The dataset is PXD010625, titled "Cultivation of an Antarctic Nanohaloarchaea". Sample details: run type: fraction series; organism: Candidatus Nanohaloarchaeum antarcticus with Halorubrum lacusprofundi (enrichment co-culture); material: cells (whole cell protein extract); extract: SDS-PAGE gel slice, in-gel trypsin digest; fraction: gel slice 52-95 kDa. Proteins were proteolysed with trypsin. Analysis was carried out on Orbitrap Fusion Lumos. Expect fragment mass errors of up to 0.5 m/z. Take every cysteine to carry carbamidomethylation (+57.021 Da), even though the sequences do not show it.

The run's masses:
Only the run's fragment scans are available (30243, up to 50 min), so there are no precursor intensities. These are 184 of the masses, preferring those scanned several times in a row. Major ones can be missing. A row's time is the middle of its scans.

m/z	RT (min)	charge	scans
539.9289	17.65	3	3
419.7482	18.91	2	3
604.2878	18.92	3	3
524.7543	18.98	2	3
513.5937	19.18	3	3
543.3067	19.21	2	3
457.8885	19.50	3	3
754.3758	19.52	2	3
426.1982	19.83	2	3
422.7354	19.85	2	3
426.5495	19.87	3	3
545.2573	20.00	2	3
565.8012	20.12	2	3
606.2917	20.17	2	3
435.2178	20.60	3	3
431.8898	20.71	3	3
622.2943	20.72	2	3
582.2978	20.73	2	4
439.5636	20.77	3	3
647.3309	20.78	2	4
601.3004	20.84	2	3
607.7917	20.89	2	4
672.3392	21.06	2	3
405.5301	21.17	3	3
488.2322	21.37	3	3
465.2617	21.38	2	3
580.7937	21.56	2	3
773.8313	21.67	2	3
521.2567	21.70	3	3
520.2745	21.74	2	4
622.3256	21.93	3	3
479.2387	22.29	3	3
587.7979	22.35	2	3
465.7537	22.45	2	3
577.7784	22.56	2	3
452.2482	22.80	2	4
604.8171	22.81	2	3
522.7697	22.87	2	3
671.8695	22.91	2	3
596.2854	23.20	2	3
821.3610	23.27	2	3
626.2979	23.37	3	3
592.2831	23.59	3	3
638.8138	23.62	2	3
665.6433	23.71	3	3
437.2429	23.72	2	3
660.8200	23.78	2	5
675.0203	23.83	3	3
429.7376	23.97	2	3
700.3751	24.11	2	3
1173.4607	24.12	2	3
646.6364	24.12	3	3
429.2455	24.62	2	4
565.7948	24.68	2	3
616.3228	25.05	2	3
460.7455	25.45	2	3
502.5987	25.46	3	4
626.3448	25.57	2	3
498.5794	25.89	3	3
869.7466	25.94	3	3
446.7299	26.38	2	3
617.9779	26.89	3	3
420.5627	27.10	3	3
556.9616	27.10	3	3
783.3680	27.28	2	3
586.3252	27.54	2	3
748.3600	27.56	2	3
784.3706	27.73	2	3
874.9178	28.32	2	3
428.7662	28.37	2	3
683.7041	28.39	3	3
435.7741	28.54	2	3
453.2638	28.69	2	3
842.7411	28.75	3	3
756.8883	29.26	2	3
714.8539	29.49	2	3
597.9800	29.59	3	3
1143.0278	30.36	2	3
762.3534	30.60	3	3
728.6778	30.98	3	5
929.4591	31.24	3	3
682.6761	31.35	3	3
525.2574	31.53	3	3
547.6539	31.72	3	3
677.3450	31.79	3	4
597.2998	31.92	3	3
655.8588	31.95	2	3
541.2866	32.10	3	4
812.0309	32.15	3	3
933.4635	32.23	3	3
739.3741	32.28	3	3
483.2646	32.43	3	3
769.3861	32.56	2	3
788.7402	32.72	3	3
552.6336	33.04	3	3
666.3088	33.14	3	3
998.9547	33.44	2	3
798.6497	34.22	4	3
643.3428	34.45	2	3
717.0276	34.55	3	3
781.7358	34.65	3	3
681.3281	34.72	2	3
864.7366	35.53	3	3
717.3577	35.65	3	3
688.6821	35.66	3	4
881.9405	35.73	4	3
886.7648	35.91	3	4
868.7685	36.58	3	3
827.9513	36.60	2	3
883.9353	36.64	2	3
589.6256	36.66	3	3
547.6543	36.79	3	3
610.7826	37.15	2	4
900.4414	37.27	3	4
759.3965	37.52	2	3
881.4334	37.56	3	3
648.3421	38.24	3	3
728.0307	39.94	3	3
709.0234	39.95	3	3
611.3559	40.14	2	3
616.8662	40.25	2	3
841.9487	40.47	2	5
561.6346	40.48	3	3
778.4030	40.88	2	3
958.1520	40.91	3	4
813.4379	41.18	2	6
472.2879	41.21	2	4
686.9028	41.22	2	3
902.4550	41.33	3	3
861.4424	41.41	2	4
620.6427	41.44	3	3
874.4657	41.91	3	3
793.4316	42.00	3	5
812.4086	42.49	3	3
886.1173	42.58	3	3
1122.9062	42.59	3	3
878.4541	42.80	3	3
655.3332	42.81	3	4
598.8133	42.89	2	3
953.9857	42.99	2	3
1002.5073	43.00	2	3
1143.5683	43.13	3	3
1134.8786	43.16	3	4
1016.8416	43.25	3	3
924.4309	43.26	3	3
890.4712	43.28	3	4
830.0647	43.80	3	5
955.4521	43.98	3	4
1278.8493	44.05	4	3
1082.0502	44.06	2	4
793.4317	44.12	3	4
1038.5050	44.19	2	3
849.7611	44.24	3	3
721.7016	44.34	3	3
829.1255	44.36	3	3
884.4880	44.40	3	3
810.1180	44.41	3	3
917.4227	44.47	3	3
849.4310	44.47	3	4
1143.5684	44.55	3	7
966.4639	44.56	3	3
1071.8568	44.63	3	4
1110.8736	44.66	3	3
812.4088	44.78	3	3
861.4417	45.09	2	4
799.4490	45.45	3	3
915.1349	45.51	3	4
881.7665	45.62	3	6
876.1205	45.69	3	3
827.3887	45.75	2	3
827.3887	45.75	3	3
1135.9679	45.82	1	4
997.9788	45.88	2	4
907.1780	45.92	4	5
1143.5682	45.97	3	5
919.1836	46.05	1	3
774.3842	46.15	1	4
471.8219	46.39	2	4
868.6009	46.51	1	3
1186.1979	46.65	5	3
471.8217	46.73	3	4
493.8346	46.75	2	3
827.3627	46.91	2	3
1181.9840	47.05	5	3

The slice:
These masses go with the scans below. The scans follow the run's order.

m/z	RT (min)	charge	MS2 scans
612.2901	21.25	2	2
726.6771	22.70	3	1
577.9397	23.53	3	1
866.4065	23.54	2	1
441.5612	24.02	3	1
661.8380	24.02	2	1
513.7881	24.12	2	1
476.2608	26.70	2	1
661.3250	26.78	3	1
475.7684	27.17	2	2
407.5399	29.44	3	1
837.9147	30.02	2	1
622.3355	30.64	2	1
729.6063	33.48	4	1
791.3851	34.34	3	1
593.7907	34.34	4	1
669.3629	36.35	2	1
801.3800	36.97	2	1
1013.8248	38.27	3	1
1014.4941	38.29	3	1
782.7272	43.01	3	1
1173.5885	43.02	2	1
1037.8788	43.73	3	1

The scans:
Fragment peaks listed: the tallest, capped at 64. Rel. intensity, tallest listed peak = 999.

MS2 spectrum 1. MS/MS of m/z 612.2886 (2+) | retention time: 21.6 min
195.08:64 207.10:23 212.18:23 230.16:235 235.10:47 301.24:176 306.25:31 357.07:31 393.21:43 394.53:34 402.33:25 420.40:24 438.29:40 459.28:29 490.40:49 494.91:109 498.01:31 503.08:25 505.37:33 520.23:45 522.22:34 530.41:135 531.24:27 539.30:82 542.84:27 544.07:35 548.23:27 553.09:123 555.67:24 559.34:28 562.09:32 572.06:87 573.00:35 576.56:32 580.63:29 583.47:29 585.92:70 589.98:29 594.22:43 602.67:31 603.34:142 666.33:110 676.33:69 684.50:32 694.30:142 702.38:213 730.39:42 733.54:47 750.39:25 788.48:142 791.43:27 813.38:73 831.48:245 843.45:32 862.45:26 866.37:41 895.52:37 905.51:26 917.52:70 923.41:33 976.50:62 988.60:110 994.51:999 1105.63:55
Best match: TQYEYTHPGK
Match confidence: 99%
Lower-ranked matches: -
What each peak is: 212.18: b2-H2O | 230.16: b2 | 301.24: y3 | 393.21: b3 | 438.29: y4 | 505.37: b4-NH3 | 522.22: b4 | 530.41: b9-H2O^2 | 539.30: y5 | 603.34: precursor-H2O^2 | 702.38: y6 | 813.38: y7-H2O | 831.48: y7 | 905.51: b7-H2O | 923.41: b7 | 976.50: y8-H2O | 994.51: y8 | 1105.63: y9-NH3

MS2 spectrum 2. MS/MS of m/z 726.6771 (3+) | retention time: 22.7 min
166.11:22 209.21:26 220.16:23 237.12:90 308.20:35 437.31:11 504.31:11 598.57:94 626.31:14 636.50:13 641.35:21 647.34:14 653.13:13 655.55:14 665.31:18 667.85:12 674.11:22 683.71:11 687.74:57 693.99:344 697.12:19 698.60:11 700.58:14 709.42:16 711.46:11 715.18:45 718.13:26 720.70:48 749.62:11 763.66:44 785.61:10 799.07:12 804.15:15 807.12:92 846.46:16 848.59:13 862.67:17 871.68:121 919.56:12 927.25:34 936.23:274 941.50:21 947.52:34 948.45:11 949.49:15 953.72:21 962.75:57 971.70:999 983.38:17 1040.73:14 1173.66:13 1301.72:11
Best match: VHAEESGSADLVARDEEHAR
Match confidence: 99%
Lower-ranked matches: -
What each peak is: 209.21: a2 | 220.16: b2-NH3 | 237.12: b2 | 308.20: b3 | 598.57: y10^2 or b12^2 | 641.35: y5 | 693.99: y19^3 | 720.70: precursor-H2O^3 | 763.66: y14^2 | 807.12: y15^2 | 871.68: y16^2 | 936.23: y17^2 | 971.70: y18^2

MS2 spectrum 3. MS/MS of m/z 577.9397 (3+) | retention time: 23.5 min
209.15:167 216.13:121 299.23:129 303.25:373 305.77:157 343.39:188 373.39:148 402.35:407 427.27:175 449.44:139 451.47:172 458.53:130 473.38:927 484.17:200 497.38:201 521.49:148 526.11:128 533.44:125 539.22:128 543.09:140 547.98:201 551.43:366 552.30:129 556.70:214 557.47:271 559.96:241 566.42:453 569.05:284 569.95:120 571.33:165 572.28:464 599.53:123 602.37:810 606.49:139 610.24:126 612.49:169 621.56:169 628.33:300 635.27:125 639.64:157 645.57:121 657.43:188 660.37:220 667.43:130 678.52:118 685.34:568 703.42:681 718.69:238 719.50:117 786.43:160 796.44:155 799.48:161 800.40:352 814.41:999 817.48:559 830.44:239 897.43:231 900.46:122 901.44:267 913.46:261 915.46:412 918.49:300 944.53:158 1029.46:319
Best match: HAAFGSGGETNTEAVAGR
Match confidence: 99%
Lower-ranked matches: -
What each peak is: 209.15: b2 | 303.25: y3 | 343.39: b8^2 | 402.35: y4 | 427.27: b4 | 449.44: b10-H2O^2 | 458.53: b10^2 | 473.38: y5 | 571.33: b6 | 572.28: precursor-H2O^3 | 602.37: y6 | 628.33: b7 | 685.34: b8 | 703.42: y7 | 799.48: y8-H2O | 800.40: y8-NH3 | 814.41: b9 | 817.48: y8 | 897.43: b10-H2O | 901.44: y9-NH3 | 915.46: b10 | 918.49: y9 | 1029.46: b11

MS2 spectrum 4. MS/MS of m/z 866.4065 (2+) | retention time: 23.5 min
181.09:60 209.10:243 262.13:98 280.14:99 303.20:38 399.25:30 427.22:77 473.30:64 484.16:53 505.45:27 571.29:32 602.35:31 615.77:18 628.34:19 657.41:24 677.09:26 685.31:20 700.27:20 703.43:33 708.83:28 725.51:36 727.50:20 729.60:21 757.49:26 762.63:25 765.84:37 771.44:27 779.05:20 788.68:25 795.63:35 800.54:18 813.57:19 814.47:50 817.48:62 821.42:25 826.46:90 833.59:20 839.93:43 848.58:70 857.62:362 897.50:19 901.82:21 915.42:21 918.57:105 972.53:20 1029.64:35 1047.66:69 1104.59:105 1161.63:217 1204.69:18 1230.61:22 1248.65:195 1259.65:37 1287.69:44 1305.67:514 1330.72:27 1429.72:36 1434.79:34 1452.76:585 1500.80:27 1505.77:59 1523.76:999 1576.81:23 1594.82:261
The same neutral mass as scan 3, in a different charge state and at about the same time. Recurring here: that scan's b9, b10, y3, y5, y6, y7, y8 and y9.
Best match: HAAFGSGGETNTEAVAGR
Match confidence: 99%
Lower-ranked matches: -
What each peak is: 181.09: a2 | 209.10: b2 | 262.13: b3-H2O | 280.14: b3 | 303.20: y3 | 399.25: a4 | 427.22: b4 | 473.30: y5 | 484.16: b5 | 571.29: b6 | 602.35: y6 | 628.34: b7 | 657.41: a8 | 703.43: y7 | 762.63: y16^2 | 814.47: b9 | 817.48: y8 | 857.62: precursor-H2O^2 | 897.50: b10-H2O | 915.42: b10 | 918.57: y9 | 1047.66: y10 | 1104.59: y11 | 1161.63: y12 | 1230.61: y13-H2O | 1248.65: y13 | 1259.65: b13 | 1287.69: y14-H2O | 1305.67: y14 | 1330.72: b14 | 1429.72: b15 | 1434.79: y15-H2O | 1452.76: y15 | 1500.80: b16 | 1505.77: y16-H2O | 1523.76: y16 | 1576.81: y17-H2O | 1594.82: y17

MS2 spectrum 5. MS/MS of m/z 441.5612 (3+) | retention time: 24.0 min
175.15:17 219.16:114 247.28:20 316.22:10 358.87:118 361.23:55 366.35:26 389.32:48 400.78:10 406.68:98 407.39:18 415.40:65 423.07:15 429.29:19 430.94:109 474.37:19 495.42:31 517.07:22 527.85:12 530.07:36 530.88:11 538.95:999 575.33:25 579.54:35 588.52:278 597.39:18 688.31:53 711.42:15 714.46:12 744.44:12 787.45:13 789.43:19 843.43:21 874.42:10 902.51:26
Best match: FVSEERADTLR
Match confidence: 99%
Lower-ranked matches: -
What each peak is: 219.16: a2 | 389.32: y3 | 430.94: y7^2 | 495.42: y8^2 | 538.95: y9^2 | 575.33: y5 | 579.54: y10-H2O^2 | 588.52: y10^2 | 843.43: y7-NH3

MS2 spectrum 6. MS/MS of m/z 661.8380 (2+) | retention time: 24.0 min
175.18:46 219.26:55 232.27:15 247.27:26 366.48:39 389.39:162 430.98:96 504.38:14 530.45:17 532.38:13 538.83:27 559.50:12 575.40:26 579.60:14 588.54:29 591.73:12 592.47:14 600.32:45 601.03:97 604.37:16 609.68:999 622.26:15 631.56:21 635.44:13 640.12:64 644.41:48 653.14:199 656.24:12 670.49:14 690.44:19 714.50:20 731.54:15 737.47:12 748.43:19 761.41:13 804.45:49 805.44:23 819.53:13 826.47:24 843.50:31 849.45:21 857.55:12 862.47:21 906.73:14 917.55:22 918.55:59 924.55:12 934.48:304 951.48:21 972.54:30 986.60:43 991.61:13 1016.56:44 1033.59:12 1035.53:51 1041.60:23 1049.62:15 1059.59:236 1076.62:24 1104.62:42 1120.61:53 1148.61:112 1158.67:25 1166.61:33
The same neutral mass as scan 5, in a different charge state and at about the same time. Recurring here: scan 5's y3, y5, y7^2, y9^2 and y10^2.
Best match: FVSEERADTLR
Match confidence: 99%
Lower-ranked matches: -
What each peak is: 175.18: y1 | 219.26: a2 | 247.27: b2 | 389.39: y3 | 430.98: y7^2 | 538.83: y9^2 | 575.40: y5 | 588.54: y10^2 | 653.14: precursor-H2O^2 | 748.43: b6 | 843.50: y7-NH3 | 917.55: b8-NH3 | 934.48: b8 | 972.54: y8-NH3 | 1035.53: b9 | 1059.59: y9-NH3 | 1076.62: y9 | 1120.61: a10 | 1148.61: b10 | 1158.67: y10-NH3

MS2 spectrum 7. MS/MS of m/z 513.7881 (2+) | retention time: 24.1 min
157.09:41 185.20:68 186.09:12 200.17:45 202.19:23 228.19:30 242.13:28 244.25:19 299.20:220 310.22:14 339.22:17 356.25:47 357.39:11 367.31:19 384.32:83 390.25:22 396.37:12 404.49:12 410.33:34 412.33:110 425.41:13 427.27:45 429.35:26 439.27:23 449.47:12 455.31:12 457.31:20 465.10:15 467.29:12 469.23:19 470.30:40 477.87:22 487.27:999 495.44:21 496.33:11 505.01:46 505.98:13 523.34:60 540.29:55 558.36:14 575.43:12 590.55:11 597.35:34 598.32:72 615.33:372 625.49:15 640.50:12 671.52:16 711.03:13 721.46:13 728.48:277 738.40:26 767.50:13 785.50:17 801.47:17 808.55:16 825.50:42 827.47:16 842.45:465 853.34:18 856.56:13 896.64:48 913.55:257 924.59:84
Best match: IANLQPGGTR
Match confidence: 99%
Lower-ranked matches: -
What each peak is: 185.20: b2 | 299.20: b3 | 384.32: a4 | 390.25: y4 | 412.33: b4 | 470.30: y5-NH3 | 487.27: y5 | 505.01: precursor-H2O^2 | 523.34: b5-NH3 | 540.29: b5 | 597.35: y6-H2O | 598.32: y6-NH3 | 615.33: y6 | 728.48: y7 | 825.50: y8-NH3 | 842.45: y8 | 913.55: y9

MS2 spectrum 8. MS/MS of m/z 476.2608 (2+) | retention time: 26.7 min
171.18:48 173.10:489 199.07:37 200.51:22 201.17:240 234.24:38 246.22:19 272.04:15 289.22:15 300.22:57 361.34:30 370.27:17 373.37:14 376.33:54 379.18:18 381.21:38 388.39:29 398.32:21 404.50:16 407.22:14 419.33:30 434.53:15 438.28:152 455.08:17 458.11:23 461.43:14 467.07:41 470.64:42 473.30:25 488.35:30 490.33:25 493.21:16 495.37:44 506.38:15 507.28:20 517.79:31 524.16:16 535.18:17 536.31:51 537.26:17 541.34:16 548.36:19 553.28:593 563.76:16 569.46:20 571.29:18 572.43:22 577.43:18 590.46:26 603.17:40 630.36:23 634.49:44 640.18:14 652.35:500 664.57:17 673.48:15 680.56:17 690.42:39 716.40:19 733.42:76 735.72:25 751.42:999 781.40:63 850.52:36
Best match: TVVVN[+0.9840]GFSK
Match confidence: 99%
Lower-ranked matches: -
What each peak is: 173.10: a2 | 201.17: b2 | 234.24: y2 | 300.22: b3 | 376.33: y7^2 | 381.21: y3 | 438.28: y4 | 536.31: y5-NH3 | 537.26: y5-NH3 iso1 | 553.28: y5 | 652.35: y6 | 690.42: a7 | 733.42: y7-H2O | 751.42: y7 | 850.52: y8

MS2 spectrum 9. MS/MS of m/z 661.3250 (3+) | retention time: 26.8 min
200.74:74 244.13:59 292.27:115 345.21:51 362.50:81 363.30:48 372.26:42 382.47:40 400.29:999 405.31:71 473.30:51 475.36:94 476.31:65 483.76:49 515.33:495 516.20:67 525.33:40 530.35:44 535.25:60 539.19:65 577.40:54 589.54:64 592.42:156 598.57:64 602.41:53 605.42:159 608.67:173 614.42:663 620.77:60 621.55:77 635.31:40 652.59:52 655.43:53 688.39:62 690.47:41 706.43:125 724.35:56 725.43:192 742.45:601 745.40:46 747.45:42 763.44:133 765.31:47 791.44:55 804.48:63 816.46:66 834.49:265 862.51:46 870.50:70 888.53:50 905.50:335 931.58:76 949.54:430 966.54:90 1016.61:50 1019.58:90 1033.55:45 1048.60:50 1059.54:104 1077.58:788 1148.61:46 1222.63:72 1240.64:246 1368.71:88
Best match: KYLAETGADQYQVDPAGR
Match confidence: 99%
Lower-ranked matches: -
What each peak is: 200.74: y4^2 | 292.27: b2 | 400.29: y4 | 405.31: b3 | 475.36: b9^2 | 515.33: y5 | 516.20: y5 iso1 | 530.35: b10-H2O^2 | 577.40: a5 | 605.42: b5 | 614.42: y6 | 620.77: b11^2 | 688.39: b6-H2O | 706.43: b6 | 724.35: y7-H2O | 725.43: y7-NH3 or b13-H2O^2 | 742.45: y7 | 763.44: b7 | 816.46: b8-H2O | 834.49: b8 | 888.53: y8-NH3 | 905.50: y8 | 931.58: b9-H2O | 949.54: b9 | 1033.55: y9 | 1059.54: b10-H2O | 1077.58: b10 | 1148.61: y10 | 1222.63: b11-H2O | 1240.64: b11 | 1368.71: b12

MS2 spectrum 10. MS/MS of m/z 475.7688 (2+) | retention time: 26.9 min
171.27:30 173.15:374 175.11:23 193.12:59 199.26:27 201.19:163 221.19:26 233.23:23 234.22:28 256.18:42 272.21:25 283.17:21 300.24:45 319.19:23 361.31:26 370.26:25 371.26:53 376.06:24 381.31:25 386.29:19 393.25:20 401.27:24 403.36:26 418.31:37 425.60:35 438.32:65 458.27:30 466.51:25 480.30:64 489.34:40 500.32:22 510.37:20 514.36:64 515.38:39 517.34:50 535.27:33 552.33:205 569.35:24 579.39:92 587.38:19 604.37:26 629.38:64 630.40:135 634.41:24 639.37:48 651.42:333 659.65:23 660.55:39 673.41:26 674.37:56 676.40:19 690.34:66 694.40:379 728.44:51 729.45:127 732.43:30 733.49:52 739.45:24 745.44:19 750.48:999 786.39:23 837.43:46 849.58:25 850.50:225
Relative to scan 8, the neutral mass is about 0.98 Da lighter. Recurring here: scan 8's b2, b3, y2 and y4.
Best match: TVVVNGFSK
Match confidence: 99%
Lower-ranked matches: -
What each peak is: 173.15: a2 | 201.19: b2 | 234.22: y2 | 272.21: a3 | 300.24: b3 | 438.32: y4 | 535.27: y5-NH3 | 552.33: y5 | 634.41: y6-NH3 | 651.42: y6 | 732.43: y7-H2O | 733.49: y7-NH3 | 750.48: y7 | 786.39: b8-H2O | 849.58: y8

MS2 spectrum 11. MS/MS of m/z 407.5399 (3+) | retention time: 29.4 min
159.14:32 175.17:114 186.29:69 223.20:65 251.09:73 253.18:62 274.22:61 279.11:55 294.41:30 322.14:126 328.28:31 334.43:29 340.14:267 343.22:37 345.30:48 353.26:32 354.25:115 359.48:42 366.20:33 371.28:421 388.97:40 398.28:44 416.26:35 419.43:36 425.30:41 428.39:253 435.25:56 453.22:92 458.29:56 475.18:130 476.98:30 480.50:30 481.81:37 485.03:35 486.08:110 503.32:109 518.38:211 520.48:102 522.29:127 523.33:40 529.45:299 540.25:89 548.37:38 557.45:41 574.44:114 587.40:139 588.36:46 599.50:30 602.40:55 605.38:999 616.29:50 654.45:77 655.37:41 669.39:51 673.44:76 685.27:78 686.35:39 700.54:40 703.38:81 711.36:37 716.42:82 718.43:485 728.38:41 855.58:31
Best match: YSDHISFPVR
Match confidence: 99%
Lower-ranked matches: -
What each peak is: 175.17: y1 | 223.20: a2 | 251.09: b2 | 274.22: y2 | 354.25: y3-NH3 | 366.20: b3 | 371.28: y3 | 428.39: y7^2 | 486.08: y8^2 | 503.32: b4 | 518.38: y4 | 520.48: y9-H2O^2 | 529.45: y9^2 | 587.40: y5-H2O | 605.38: y5 | 616.29: b5 | 703.38: b6 | 718.43: y6 | 855.58: y7

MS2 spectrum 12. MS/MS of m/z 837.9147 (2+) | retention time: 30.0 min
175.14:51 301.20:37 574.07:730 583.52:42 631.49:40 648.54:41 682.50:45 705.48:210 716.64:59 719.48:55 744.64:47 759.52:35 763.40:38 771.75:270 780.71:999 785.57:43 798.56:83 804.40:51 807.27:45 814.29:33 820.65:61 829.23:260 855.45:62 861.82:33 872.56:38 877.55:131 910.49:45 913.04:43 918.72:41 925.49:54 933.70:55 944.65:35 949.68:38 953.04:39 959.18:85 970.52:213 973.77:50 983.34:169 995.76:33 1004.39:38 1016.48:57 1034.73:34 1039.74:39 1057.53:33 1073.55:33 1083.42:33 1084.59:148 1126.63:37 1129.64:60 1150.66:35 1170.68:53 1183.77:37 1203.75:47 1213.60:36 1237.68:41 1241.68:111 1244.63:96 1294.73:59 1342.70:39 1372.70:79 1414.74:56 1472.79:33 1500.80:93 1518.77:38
Best match: DQGIDLRGDSLAMQR
Match confidence: 99%
Lower-ranked matches: -
What each peak is: 175.14: y1 | 301.20: b3 | 574.07: y10^2 | 631.49: y11^2 | 705.48: y6 | 716.64: y13^2 | 771.75: y14-H2O^2 | 780.71: y14^2 | 798.56: b7 | 829.23: precursor-H2O^2 | 855.45: b8 | 877.55: y8 | 970.52: b9 | 1016.48: y9-NH3 | 1057.53: b10 | 1129.64: y10-NH3 | 1170.68: b11 | 1241.68: b12 | 1244.63: y11-NH3 | 1372.70: b13 | 1414.74: y13-NH3 | 1472.79: a14 | 1500.80: b14

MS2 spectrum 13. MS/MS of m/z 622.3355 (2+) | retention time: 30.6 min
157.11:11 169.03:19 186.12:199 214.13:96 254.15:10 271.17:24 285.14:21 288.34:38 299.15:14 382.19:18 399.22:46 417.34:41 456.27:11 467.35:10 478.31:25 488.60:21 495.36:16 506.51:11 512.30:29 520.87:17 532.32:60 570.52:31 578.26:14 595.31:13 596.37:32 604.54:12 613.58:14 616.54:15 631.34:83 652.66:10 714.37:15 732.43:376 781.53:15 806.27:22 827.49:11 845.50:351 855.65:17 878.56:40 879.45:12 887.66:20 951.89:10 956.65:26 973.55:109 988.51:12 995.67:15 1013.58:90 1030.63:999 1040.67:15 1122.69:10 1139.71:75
Best match: NVGQITVDELR
Match confidence: 99%
Lower-ranked matches: -
What each peak is: 186.12: a2 | 214.13: b2 | 288.34: y2 | 417.34: y3 | 478.31: y8-H2O^2 | 512.30: b5 | 532.32: y4 | 596.37: b6-NH3 | 631.34: y5 | 732.43: y6 | 845.50: y7 | 973.55: y8 | 1013.58: y9-NH3 | 1030.63: y9

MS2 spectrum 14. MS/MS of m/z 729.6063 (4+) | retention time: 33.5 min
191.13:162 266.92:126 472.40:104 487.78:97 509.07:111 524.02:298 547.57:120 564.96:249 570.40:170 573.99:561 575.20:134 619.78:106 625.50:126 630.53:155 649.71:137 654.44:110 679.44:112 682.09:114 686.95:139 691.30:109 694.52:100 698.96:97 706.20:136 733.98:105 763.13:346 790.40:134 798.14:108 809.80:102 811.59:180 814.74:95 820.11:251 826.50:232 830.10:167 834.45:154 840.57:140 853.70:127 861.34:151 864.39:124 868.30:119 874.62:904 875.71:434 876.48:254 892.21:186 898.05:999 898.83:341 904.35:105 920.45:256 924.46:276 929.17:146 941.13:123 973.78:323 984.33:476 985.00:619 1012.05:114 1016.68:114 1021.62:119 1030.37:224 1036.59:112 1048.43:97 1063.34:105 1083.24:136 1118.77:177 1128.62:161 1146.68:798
Best match: TRDLHDEGTNVPIAGEGNGGVFFPPYR
Match confidence: 70%
Lower-ranked matches: something unlisted (prob. 30%)
What each peak is: 570.40: b10^2 | 619.78: b11^2 | 679.44: y5 | 698.96: y13^2 | 826.50: y6 | 853.70: b16^2 | 924.46: b8 | 1021.62: y9-H2O

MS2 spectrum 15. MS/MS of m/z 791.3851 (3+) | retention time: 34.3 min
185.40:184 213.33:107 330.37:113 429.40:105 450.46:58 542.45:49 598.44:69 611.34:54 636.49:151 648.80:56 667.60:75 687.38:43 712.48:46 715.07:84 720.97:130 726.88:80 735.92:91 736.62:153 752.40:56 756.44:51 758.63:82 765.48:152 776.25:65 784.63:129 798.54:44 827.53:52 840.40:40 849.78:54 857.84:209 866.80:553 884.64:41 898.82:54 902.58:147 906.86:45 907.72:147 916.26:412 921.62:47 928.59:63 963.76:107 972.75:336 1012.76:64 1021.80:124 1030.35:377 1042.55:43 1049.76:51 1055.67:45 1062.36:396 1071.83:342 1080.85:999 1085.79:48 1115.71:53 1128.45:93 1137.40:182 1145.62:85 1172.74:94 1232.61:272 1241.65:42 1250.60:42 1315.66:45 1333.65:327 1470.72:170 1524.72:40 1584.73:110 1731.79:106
Best match: VLTDLVFNHTSNEHEWFQR
Match confidence: 99%
Lower-ranked matches: -
What each peak is: 213.33: b2 | 429.40: b4 | 450.46: y3 | 542.45: b5 | 611.34: y14^3 | 636.49: y4 | 648.80: y15^3 | 667.60: y10^2 | 687.38: y16^3 | 715.07: y17-H2O^3 or y17-NH3^3 | 720.97: y17^3 | 726.88: b13-H2O^2 or y11-H2O^2 | 735.92: y11^2 or b13^2 | 758.63: y18^3 | 765.48: y5 | 866.80: y13^2 | 884.64: b8-H2O | 902.58: b8 or y6 | 916.26: y14^2 | 963.76: y15-H2O^2 | 972.75: y15^2 | 1030.35: y16^2 | 1071.83: y17-H2O^2 | 1080.85: y17^2 | 1137.40: y18^2 | 1145.62: y8 | 1232.61: y9 | 1315.66: y10-H2O | 1333.65: y10 | 1470.72: y11 | 1584.73: y12 | 1731.79: y13

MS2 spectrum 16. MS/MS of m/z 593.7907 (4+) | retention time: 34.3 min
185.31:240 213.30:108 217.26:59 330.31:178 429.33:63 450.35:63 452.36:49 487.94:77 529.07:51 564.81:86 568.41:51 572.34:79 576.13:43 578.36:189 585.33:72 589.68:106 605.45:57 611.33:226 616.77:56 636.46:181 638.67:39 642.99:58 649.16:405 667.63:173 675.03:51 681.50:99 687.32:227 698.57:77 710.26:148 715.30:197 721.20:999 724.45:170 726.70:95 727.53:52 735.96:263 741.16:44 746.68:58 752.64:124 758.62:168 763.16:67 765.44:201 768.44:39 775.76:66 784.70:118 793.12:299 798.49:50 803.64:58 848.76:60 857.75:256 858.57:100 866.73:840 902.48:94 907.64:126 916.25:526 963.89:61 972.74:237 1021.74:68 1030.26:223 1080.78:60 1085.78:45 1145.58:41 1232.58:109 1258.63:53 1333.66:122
Same neutral mass as scan 15, at another charge and at about the same time. Shared peaks include scan 15's y13^2, y14^2, y14^3, y15^2, y16^2, y16^3, y17^2 and y18^3.
Best match: VLTDLVFNHTSNEHEWFQR
Match confidence: 99%
Lower-ranked matches: -
What each peak is: 185.31: a2 | 213.30: b2 | 429.33: b4 | 450.35: y3 | 529.07: y12^3 | 578.36: y13^3 | 589.68: precursor-H2O^4 | 611.33: y14^3 | 616.77: y9^2 | 636.46: y4 | 667.63: y10^2 | 687.32: y16^3 | 735.96: y11^2 or b13^2 | 758.62: y18^3 | 765.44: y5 | 793.12: y12^2 | 866.73: y13^2 | 902.48: y6 or b8 | 916.25: y14^2 | 972.74: y15^2 | 1030.26: y16^2 | 1080.78: y17^2 | 1145.58: y8 | 1232.58: y9 | 1333.66: y10

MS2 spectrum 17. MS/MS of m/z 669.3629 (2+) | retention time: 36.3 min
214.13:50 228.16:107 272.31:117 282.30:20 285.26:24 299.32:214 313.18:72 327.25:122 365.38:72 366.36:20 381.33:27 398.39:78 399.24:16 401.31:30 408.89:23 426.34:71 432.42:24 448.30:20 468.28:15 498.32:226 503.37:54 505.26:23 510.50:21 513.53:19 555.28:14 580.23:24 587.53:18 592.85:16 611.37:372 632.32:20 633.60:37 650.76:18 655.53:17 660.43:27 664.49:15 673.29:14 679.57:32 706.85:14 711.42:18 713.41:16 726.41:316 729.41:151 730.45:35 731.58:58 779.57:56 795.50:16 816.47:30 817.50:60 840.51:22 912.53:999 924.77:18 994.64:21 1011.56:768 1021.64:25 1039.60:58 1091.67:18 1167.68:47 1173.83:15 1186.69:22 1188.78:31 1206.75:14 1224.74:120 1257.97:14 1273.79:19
Best match: LGGVVWDLPEPR
Match confidence: 95%
Lower-ranked matches: -
What each peak is: 228.16: b3 | 272.31: y2 | 299.32: a4 | 327.25: b4 | 398.39: a5 | 401.31: y3 | 426.34: b5 | 498.32: y4 | 611.37: y5 | 660.43: precursor-H2O^2 | 726.41: y6 | 840.51: b8 | 912.53: y7 | 994.64: y8-NH3 | 1011.56: y8 | 1167.68: y10 | 1224.74: y11

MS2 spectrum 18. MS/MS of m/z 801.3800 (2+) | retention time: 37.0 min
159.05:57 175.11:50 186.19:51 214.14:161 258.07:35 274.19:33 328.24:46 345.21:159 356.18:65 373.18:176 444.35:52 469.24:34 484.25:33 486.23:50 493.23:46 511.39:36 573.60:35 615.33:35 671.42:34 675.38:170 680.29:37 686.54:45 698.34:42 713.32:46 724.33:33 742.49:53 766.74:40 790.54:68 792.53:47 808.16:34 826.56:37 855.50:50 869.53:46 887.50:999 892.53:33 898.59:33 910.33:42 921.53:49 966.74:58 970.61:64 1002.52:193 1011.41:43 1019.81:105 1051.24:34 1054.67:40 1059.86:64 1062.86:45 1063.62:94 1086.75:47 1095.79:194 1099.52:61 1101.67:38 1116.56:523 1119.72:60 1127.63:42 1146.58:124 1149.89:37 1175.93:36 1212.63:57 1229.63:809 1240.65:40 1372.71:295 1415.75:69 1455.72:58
Best match: WWLNDPDCQLVR
Match confidence: 99%
Lower-ranked matches: -
What each peak is: 175.11: y1 | 274.19: y2 | 345.21: a2 | 373.18: b2 | 444.35: y7^2 | 486.23: b3 | 615.33: y10^2 | 675.38: y5 | 698.34: b5-NH3 | 790.54: y6 | 792.53: precursor-H2O^2 | 869.53: y7-H2O | 887.50: y7 | 910.33: b7-NH3 | 1002.52: y8 | 1099.52: y9-NH3 | 1116.56: y9 | 1212.63: y10-NH3 | 1229.63: y10 | 1415.75: y11

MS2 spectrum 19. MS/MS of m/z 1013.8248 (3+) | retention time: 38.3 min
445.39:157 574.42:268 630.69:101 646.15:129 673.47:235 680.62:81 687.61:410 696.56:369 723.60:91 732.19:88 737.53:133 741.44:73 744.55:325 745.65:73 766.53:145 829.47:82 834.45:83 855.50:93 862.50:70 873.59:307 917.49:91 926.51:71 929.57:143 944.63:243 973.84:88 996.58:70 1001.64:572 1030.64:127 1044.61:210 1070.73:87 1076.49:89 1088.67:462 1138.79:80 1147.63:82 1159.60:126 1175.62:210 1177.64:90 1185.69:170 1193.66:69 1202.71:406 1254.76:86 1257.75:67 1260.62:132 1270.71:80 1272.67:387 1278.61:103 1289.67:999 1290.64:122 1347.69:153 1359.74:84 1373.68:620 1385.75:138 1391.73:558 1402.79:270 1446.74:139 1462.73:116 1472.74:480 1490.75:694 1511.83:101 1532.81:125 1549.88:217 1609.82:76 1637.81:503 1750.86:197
Best match: LTEITAHYDMDTVFLSNSGAEAVENAIK
Match confidence: 99%
Lower-ranked matches: -
What each peak is: 445.39: y4 | 574.42: y5 | 646.15: b11^2 | 673.47: y6 | 696.56: b12^2 | 744.55: y7 | 745.65: y7 iso1 | 766.53: b7 | 873.59: y8 | 926.51: y9-H2O | 929.57: b8 | 944.63: y9 | 1001.64: y10 | 1044.61: b9 | 1070.73: y11-H2O | 1088.67: y11 | 1147.63: a10 | 1175.62: b10 | 1185.69: y12-NH3 | 1202.71: y12 | 1272.67: b11-H2O or y13-NH3 | 1289.67: y13 | 1373.68: b12-H2O | 1385.75: y14-NH3 | 1391.73: b12 | 1402.79: y14 | 1472.74: b13-H2O | 1490.75: b13 | 1532.81: y15-NH3 | 1549.88: y15 | 1609.82: a14 | 1637.81: b14 | 1750.86: b15

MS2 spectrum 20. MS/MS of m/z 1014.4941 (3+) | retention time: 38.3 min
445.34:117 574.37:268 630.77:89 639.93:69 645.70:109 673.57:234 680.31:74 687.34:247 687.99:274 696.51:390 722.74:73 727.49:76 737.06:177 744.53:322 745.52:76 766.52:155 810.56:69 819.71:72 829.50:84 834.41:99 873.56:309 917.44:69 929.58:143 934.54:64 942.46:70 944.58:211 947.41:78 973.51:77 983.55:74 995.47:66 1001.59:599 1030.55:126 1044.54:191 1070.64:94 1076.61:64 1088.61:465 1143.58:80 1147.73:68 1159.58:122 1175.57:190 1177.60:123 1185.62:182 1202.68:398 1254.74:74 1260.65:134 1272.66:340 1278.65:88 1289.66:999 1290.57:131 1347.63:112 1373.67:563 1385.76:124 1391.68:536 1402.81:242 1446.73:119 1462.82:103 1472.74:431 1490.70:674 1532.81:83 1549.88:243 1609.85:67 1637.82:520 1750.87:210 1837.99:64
Best match: LTEITAHYDMDTVFLSNSGAEAVENAIK picked at isotope +2
Match confidence: 99%
Lower-ranked matches: -
What each peak is: 445.34: y4 | 574.37: y5 | 645.70: b11^2 or y13^2 | 673.57: y6 | 696.51: b12^2 | 727.49: y7-NH3 | 737.06: b13-H2O^2 | 744.53: y7 | 745.52: y7 iso1 | 766.52: b7 | 810.56: b14-H2O^2 | 819.71: b14^2 | 873.56: y8 | 929.58: b8 | 944.58: y9 | 983.55: y10-H2O | 1001.59: y10 | 1044.54: b9 | 1070.64: y11-H2O | 1088.61: y11 | 1175.57: b10 | 1185.62: y12-NH3 | 1202.68: y12 | 1272.66: b11-H2O or y13-NH3 | 1289.66: y13 | 1373.67: b12-H2O | 1385.76: y14-NH3 | 1391.68: b12 | 1402.81: y14 | 1462.82: a13 | 1472.74: b13-H2O | 1490.70: b13 | 1532.81: y15-NH3 | 1549.88: y15 | 1609.85: a14 | 1637.82: b14 | 1750.87: b15 | 1837.99: b16

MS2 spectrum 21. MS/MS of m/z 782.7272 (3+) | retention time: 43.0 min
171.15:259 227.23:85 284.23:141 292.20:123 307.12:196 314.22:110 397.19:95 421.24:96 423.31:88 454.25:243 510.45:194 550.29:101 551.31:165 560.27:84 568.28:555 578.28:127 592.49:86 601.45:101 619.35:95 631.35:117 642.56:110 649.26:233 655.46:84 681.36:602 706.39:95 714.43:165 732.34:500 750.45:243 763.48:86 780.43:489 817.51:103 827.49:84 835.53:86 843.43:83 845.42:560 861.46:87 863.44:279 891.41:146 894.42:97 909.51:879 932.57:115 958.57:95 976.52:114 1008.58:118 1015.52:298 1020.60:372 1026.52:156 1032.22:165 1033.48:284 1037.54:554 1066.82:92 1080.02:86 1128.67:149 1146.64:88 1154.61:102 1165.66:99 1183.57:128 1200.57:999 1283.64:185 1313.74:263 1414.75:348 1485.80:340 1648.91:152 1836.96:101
Best match: AVIPESTYATIYQEVINFCK
Match confidence: 99%
Lower-ranked matches: -
What each peak is: 171.15: b2 | 284.23: b3 | 307.12: y2 | 454.25: y3 | 550.29: y4-H2O | 551.31: y4-NH3 | 568.28: y4 | 655.46: b12^2 | 681.36: y5 | 763.48: y6-NH3 | 780.43: y6 | 843.43: b8-H2O | 861.46: b8 | 891.41: y7-H2O | 909.51: y7 | 932.57: b9 | 1015.52: b10-H2O | 1020.60: b18^2 | 1032.22: y17^2 | 1033.48: b10 | 1037.54: y8 | 1080.02: y18-NH3^2 or y18-H2O^2 | 1128.67: b11-H2O | 1146.64: b11 | 1183.57: y9-NH3 | 1200.57: y9 | 1313.74: y10 | 1414.75: y11 | 1485.80: y12 | 1648.91: y13 | 1836.96: y15

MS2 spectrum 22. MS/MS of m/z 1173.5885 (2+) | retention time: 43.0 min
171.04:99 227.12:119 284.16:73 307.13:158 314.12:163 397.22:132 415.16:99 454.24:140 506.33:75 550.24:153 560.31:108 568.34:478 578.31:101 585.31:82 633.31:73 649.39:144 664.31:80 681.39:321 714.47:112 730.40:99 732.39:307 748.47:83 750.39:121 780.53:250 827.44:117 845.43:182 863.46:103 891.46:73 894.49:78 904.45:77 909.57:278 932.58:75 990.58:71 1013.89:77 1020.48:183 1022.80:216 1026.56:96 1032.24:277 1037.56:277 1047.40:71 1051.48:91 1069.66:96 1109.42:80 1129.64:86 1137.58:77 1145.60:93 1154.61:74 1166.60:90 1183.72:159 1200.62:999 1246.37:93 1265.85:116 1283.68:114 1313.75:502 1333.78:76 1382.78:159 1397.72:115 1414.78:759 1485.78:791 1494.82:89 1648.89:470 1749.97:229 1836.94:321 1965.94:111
Same neutral mass as scan 21, in a different charge state and at about the same time. Shared peaks include that scan's y8, y9, y10, y11, y12, y13, y15 and y17^2.
Best match: AVIPESTYATIYQEVINFCK
Match confidence: 99%
Lower-ranked matches: -
What each peak is: 171.04: b2 | 284.16: b3 | 307.13: y2 | 454.24: y3 | 550.24: y4-H2O | 568.34: y4 | 664.31: y5-NH3 | 681.39: y5 | 780.53: y6 | 891.46: y7-H2O | 904.45: a9 | 909.57: y7 | 932.58: b9 | 1020.48: y8-NH3 | 1032.24: y17^2 | 1037.56: y8 | 1200.62: y9 | 1313.75: y10 | 1397.72: y11-NH3 | 1414.78: y11 | 1485.78: y12 | 1648.89: y13 | 1749.97: y14 | 1836.94: y15 | 1965.94: y16

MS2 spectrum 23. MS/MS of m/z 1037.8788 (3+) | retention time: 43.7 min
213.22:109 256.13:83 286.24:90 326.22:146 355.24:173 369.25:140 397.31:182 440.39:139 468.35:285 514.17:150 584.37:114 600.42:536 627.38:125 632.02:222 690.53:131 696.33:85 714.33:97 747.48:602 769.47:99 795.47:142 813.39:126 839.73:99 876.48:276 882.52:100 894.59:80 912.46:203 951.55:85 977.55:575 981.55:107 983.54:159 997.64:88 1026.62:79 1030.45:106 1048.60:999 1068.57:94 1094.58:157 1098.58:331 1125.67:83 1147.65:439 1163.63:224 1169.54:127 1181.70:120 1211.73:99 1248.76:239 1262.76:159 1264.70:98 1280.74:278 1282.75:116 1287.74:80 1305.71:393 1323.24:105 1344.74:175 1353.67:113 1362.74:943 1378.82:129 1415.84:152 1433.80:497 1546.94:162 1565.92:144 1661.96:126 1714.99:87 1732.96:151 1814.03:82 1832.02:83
Best match: LVLAAPEDGDISVVADLAGGTVATEFPNITR
Match confidence: 99%
Lower-ranked matches: -
What each peak is: 213.22: b2 | 326.22: b3 | 397.31: b4 | 440.39: a5 | 468.35: b5 | 600.42: y5 | 690.53: b14^2 | 747.48: y6 | 876.48: y7 | 977.55: y8 | 981.55: b10 | 1048.60: y9 | 1094.58: b11 | 1147.65: y10 | 1163.63: b12-H2O | 1181.70: b12 | 1248.76: y11 | 1262.76: b13-H2O | 1280.74: b13 | 1287.74: y12-H2O | 1305.71: y12 | 1344.74: y13-H2O | 1362.74: y13 | 1415.84: y14-H2O | 1433.80: y14 | 1546.94: y15 | 1565.92: b16 | 1661.96: y16 | 1732.96: y17 | 1814.03: y18-H2O | 1832.02: y18

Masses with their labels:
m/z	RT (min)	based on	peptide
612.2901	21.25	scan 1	TQYEYTHPGK
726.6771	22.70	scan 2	VHAEESGSADLVARDEEHAR
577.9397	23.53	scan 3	HAAFGSGGETNTEAVAGR
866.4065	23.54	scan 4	HAAFGSGGETNTEAVAGR
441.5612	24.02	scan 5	FVSEERADTLR
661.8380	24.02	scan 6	FVSEERADTLR
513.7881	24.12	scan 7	IANLQPGGTR
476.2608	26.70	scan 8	TVVVN[+0.9840]GFSK
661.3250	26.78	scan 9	KYLAETGADQYQVDPAGR
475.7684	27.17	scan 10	TVVVNGFSK
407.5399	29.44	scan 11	YSDHISFPVR
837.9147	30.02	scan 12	DQGIDLRGDSLAMQR
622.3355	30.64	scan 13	NVGQITVDELR
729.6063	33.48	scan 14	TRDLHDEGTNVPIAGEGNGGVFFPPYR (uncertain)
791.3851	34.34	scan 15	VLTDLVFNHTSNEHEWFQR
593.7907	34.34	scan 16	VLTDLVFNHTSNEHEWFQR
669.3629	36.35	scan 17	LGGVVWDLPEPR
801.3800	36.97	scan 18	WWLNDPDCQLVR
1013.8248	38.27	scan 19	LTEITAHYDMDTVFLSNSGAEAVENAIK
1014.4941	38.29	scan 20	LTEITAHYDMDTVFLSNSGAEAVENAIK picked at isotope +2
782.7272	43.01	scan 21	AVIPESTYATIYQEVINFCK
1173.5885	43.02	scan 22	AVIPESTYATIYQEVINFCK
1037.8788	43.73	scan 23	LVLAAPEDGDISVVADLAGGTVATEFPNITR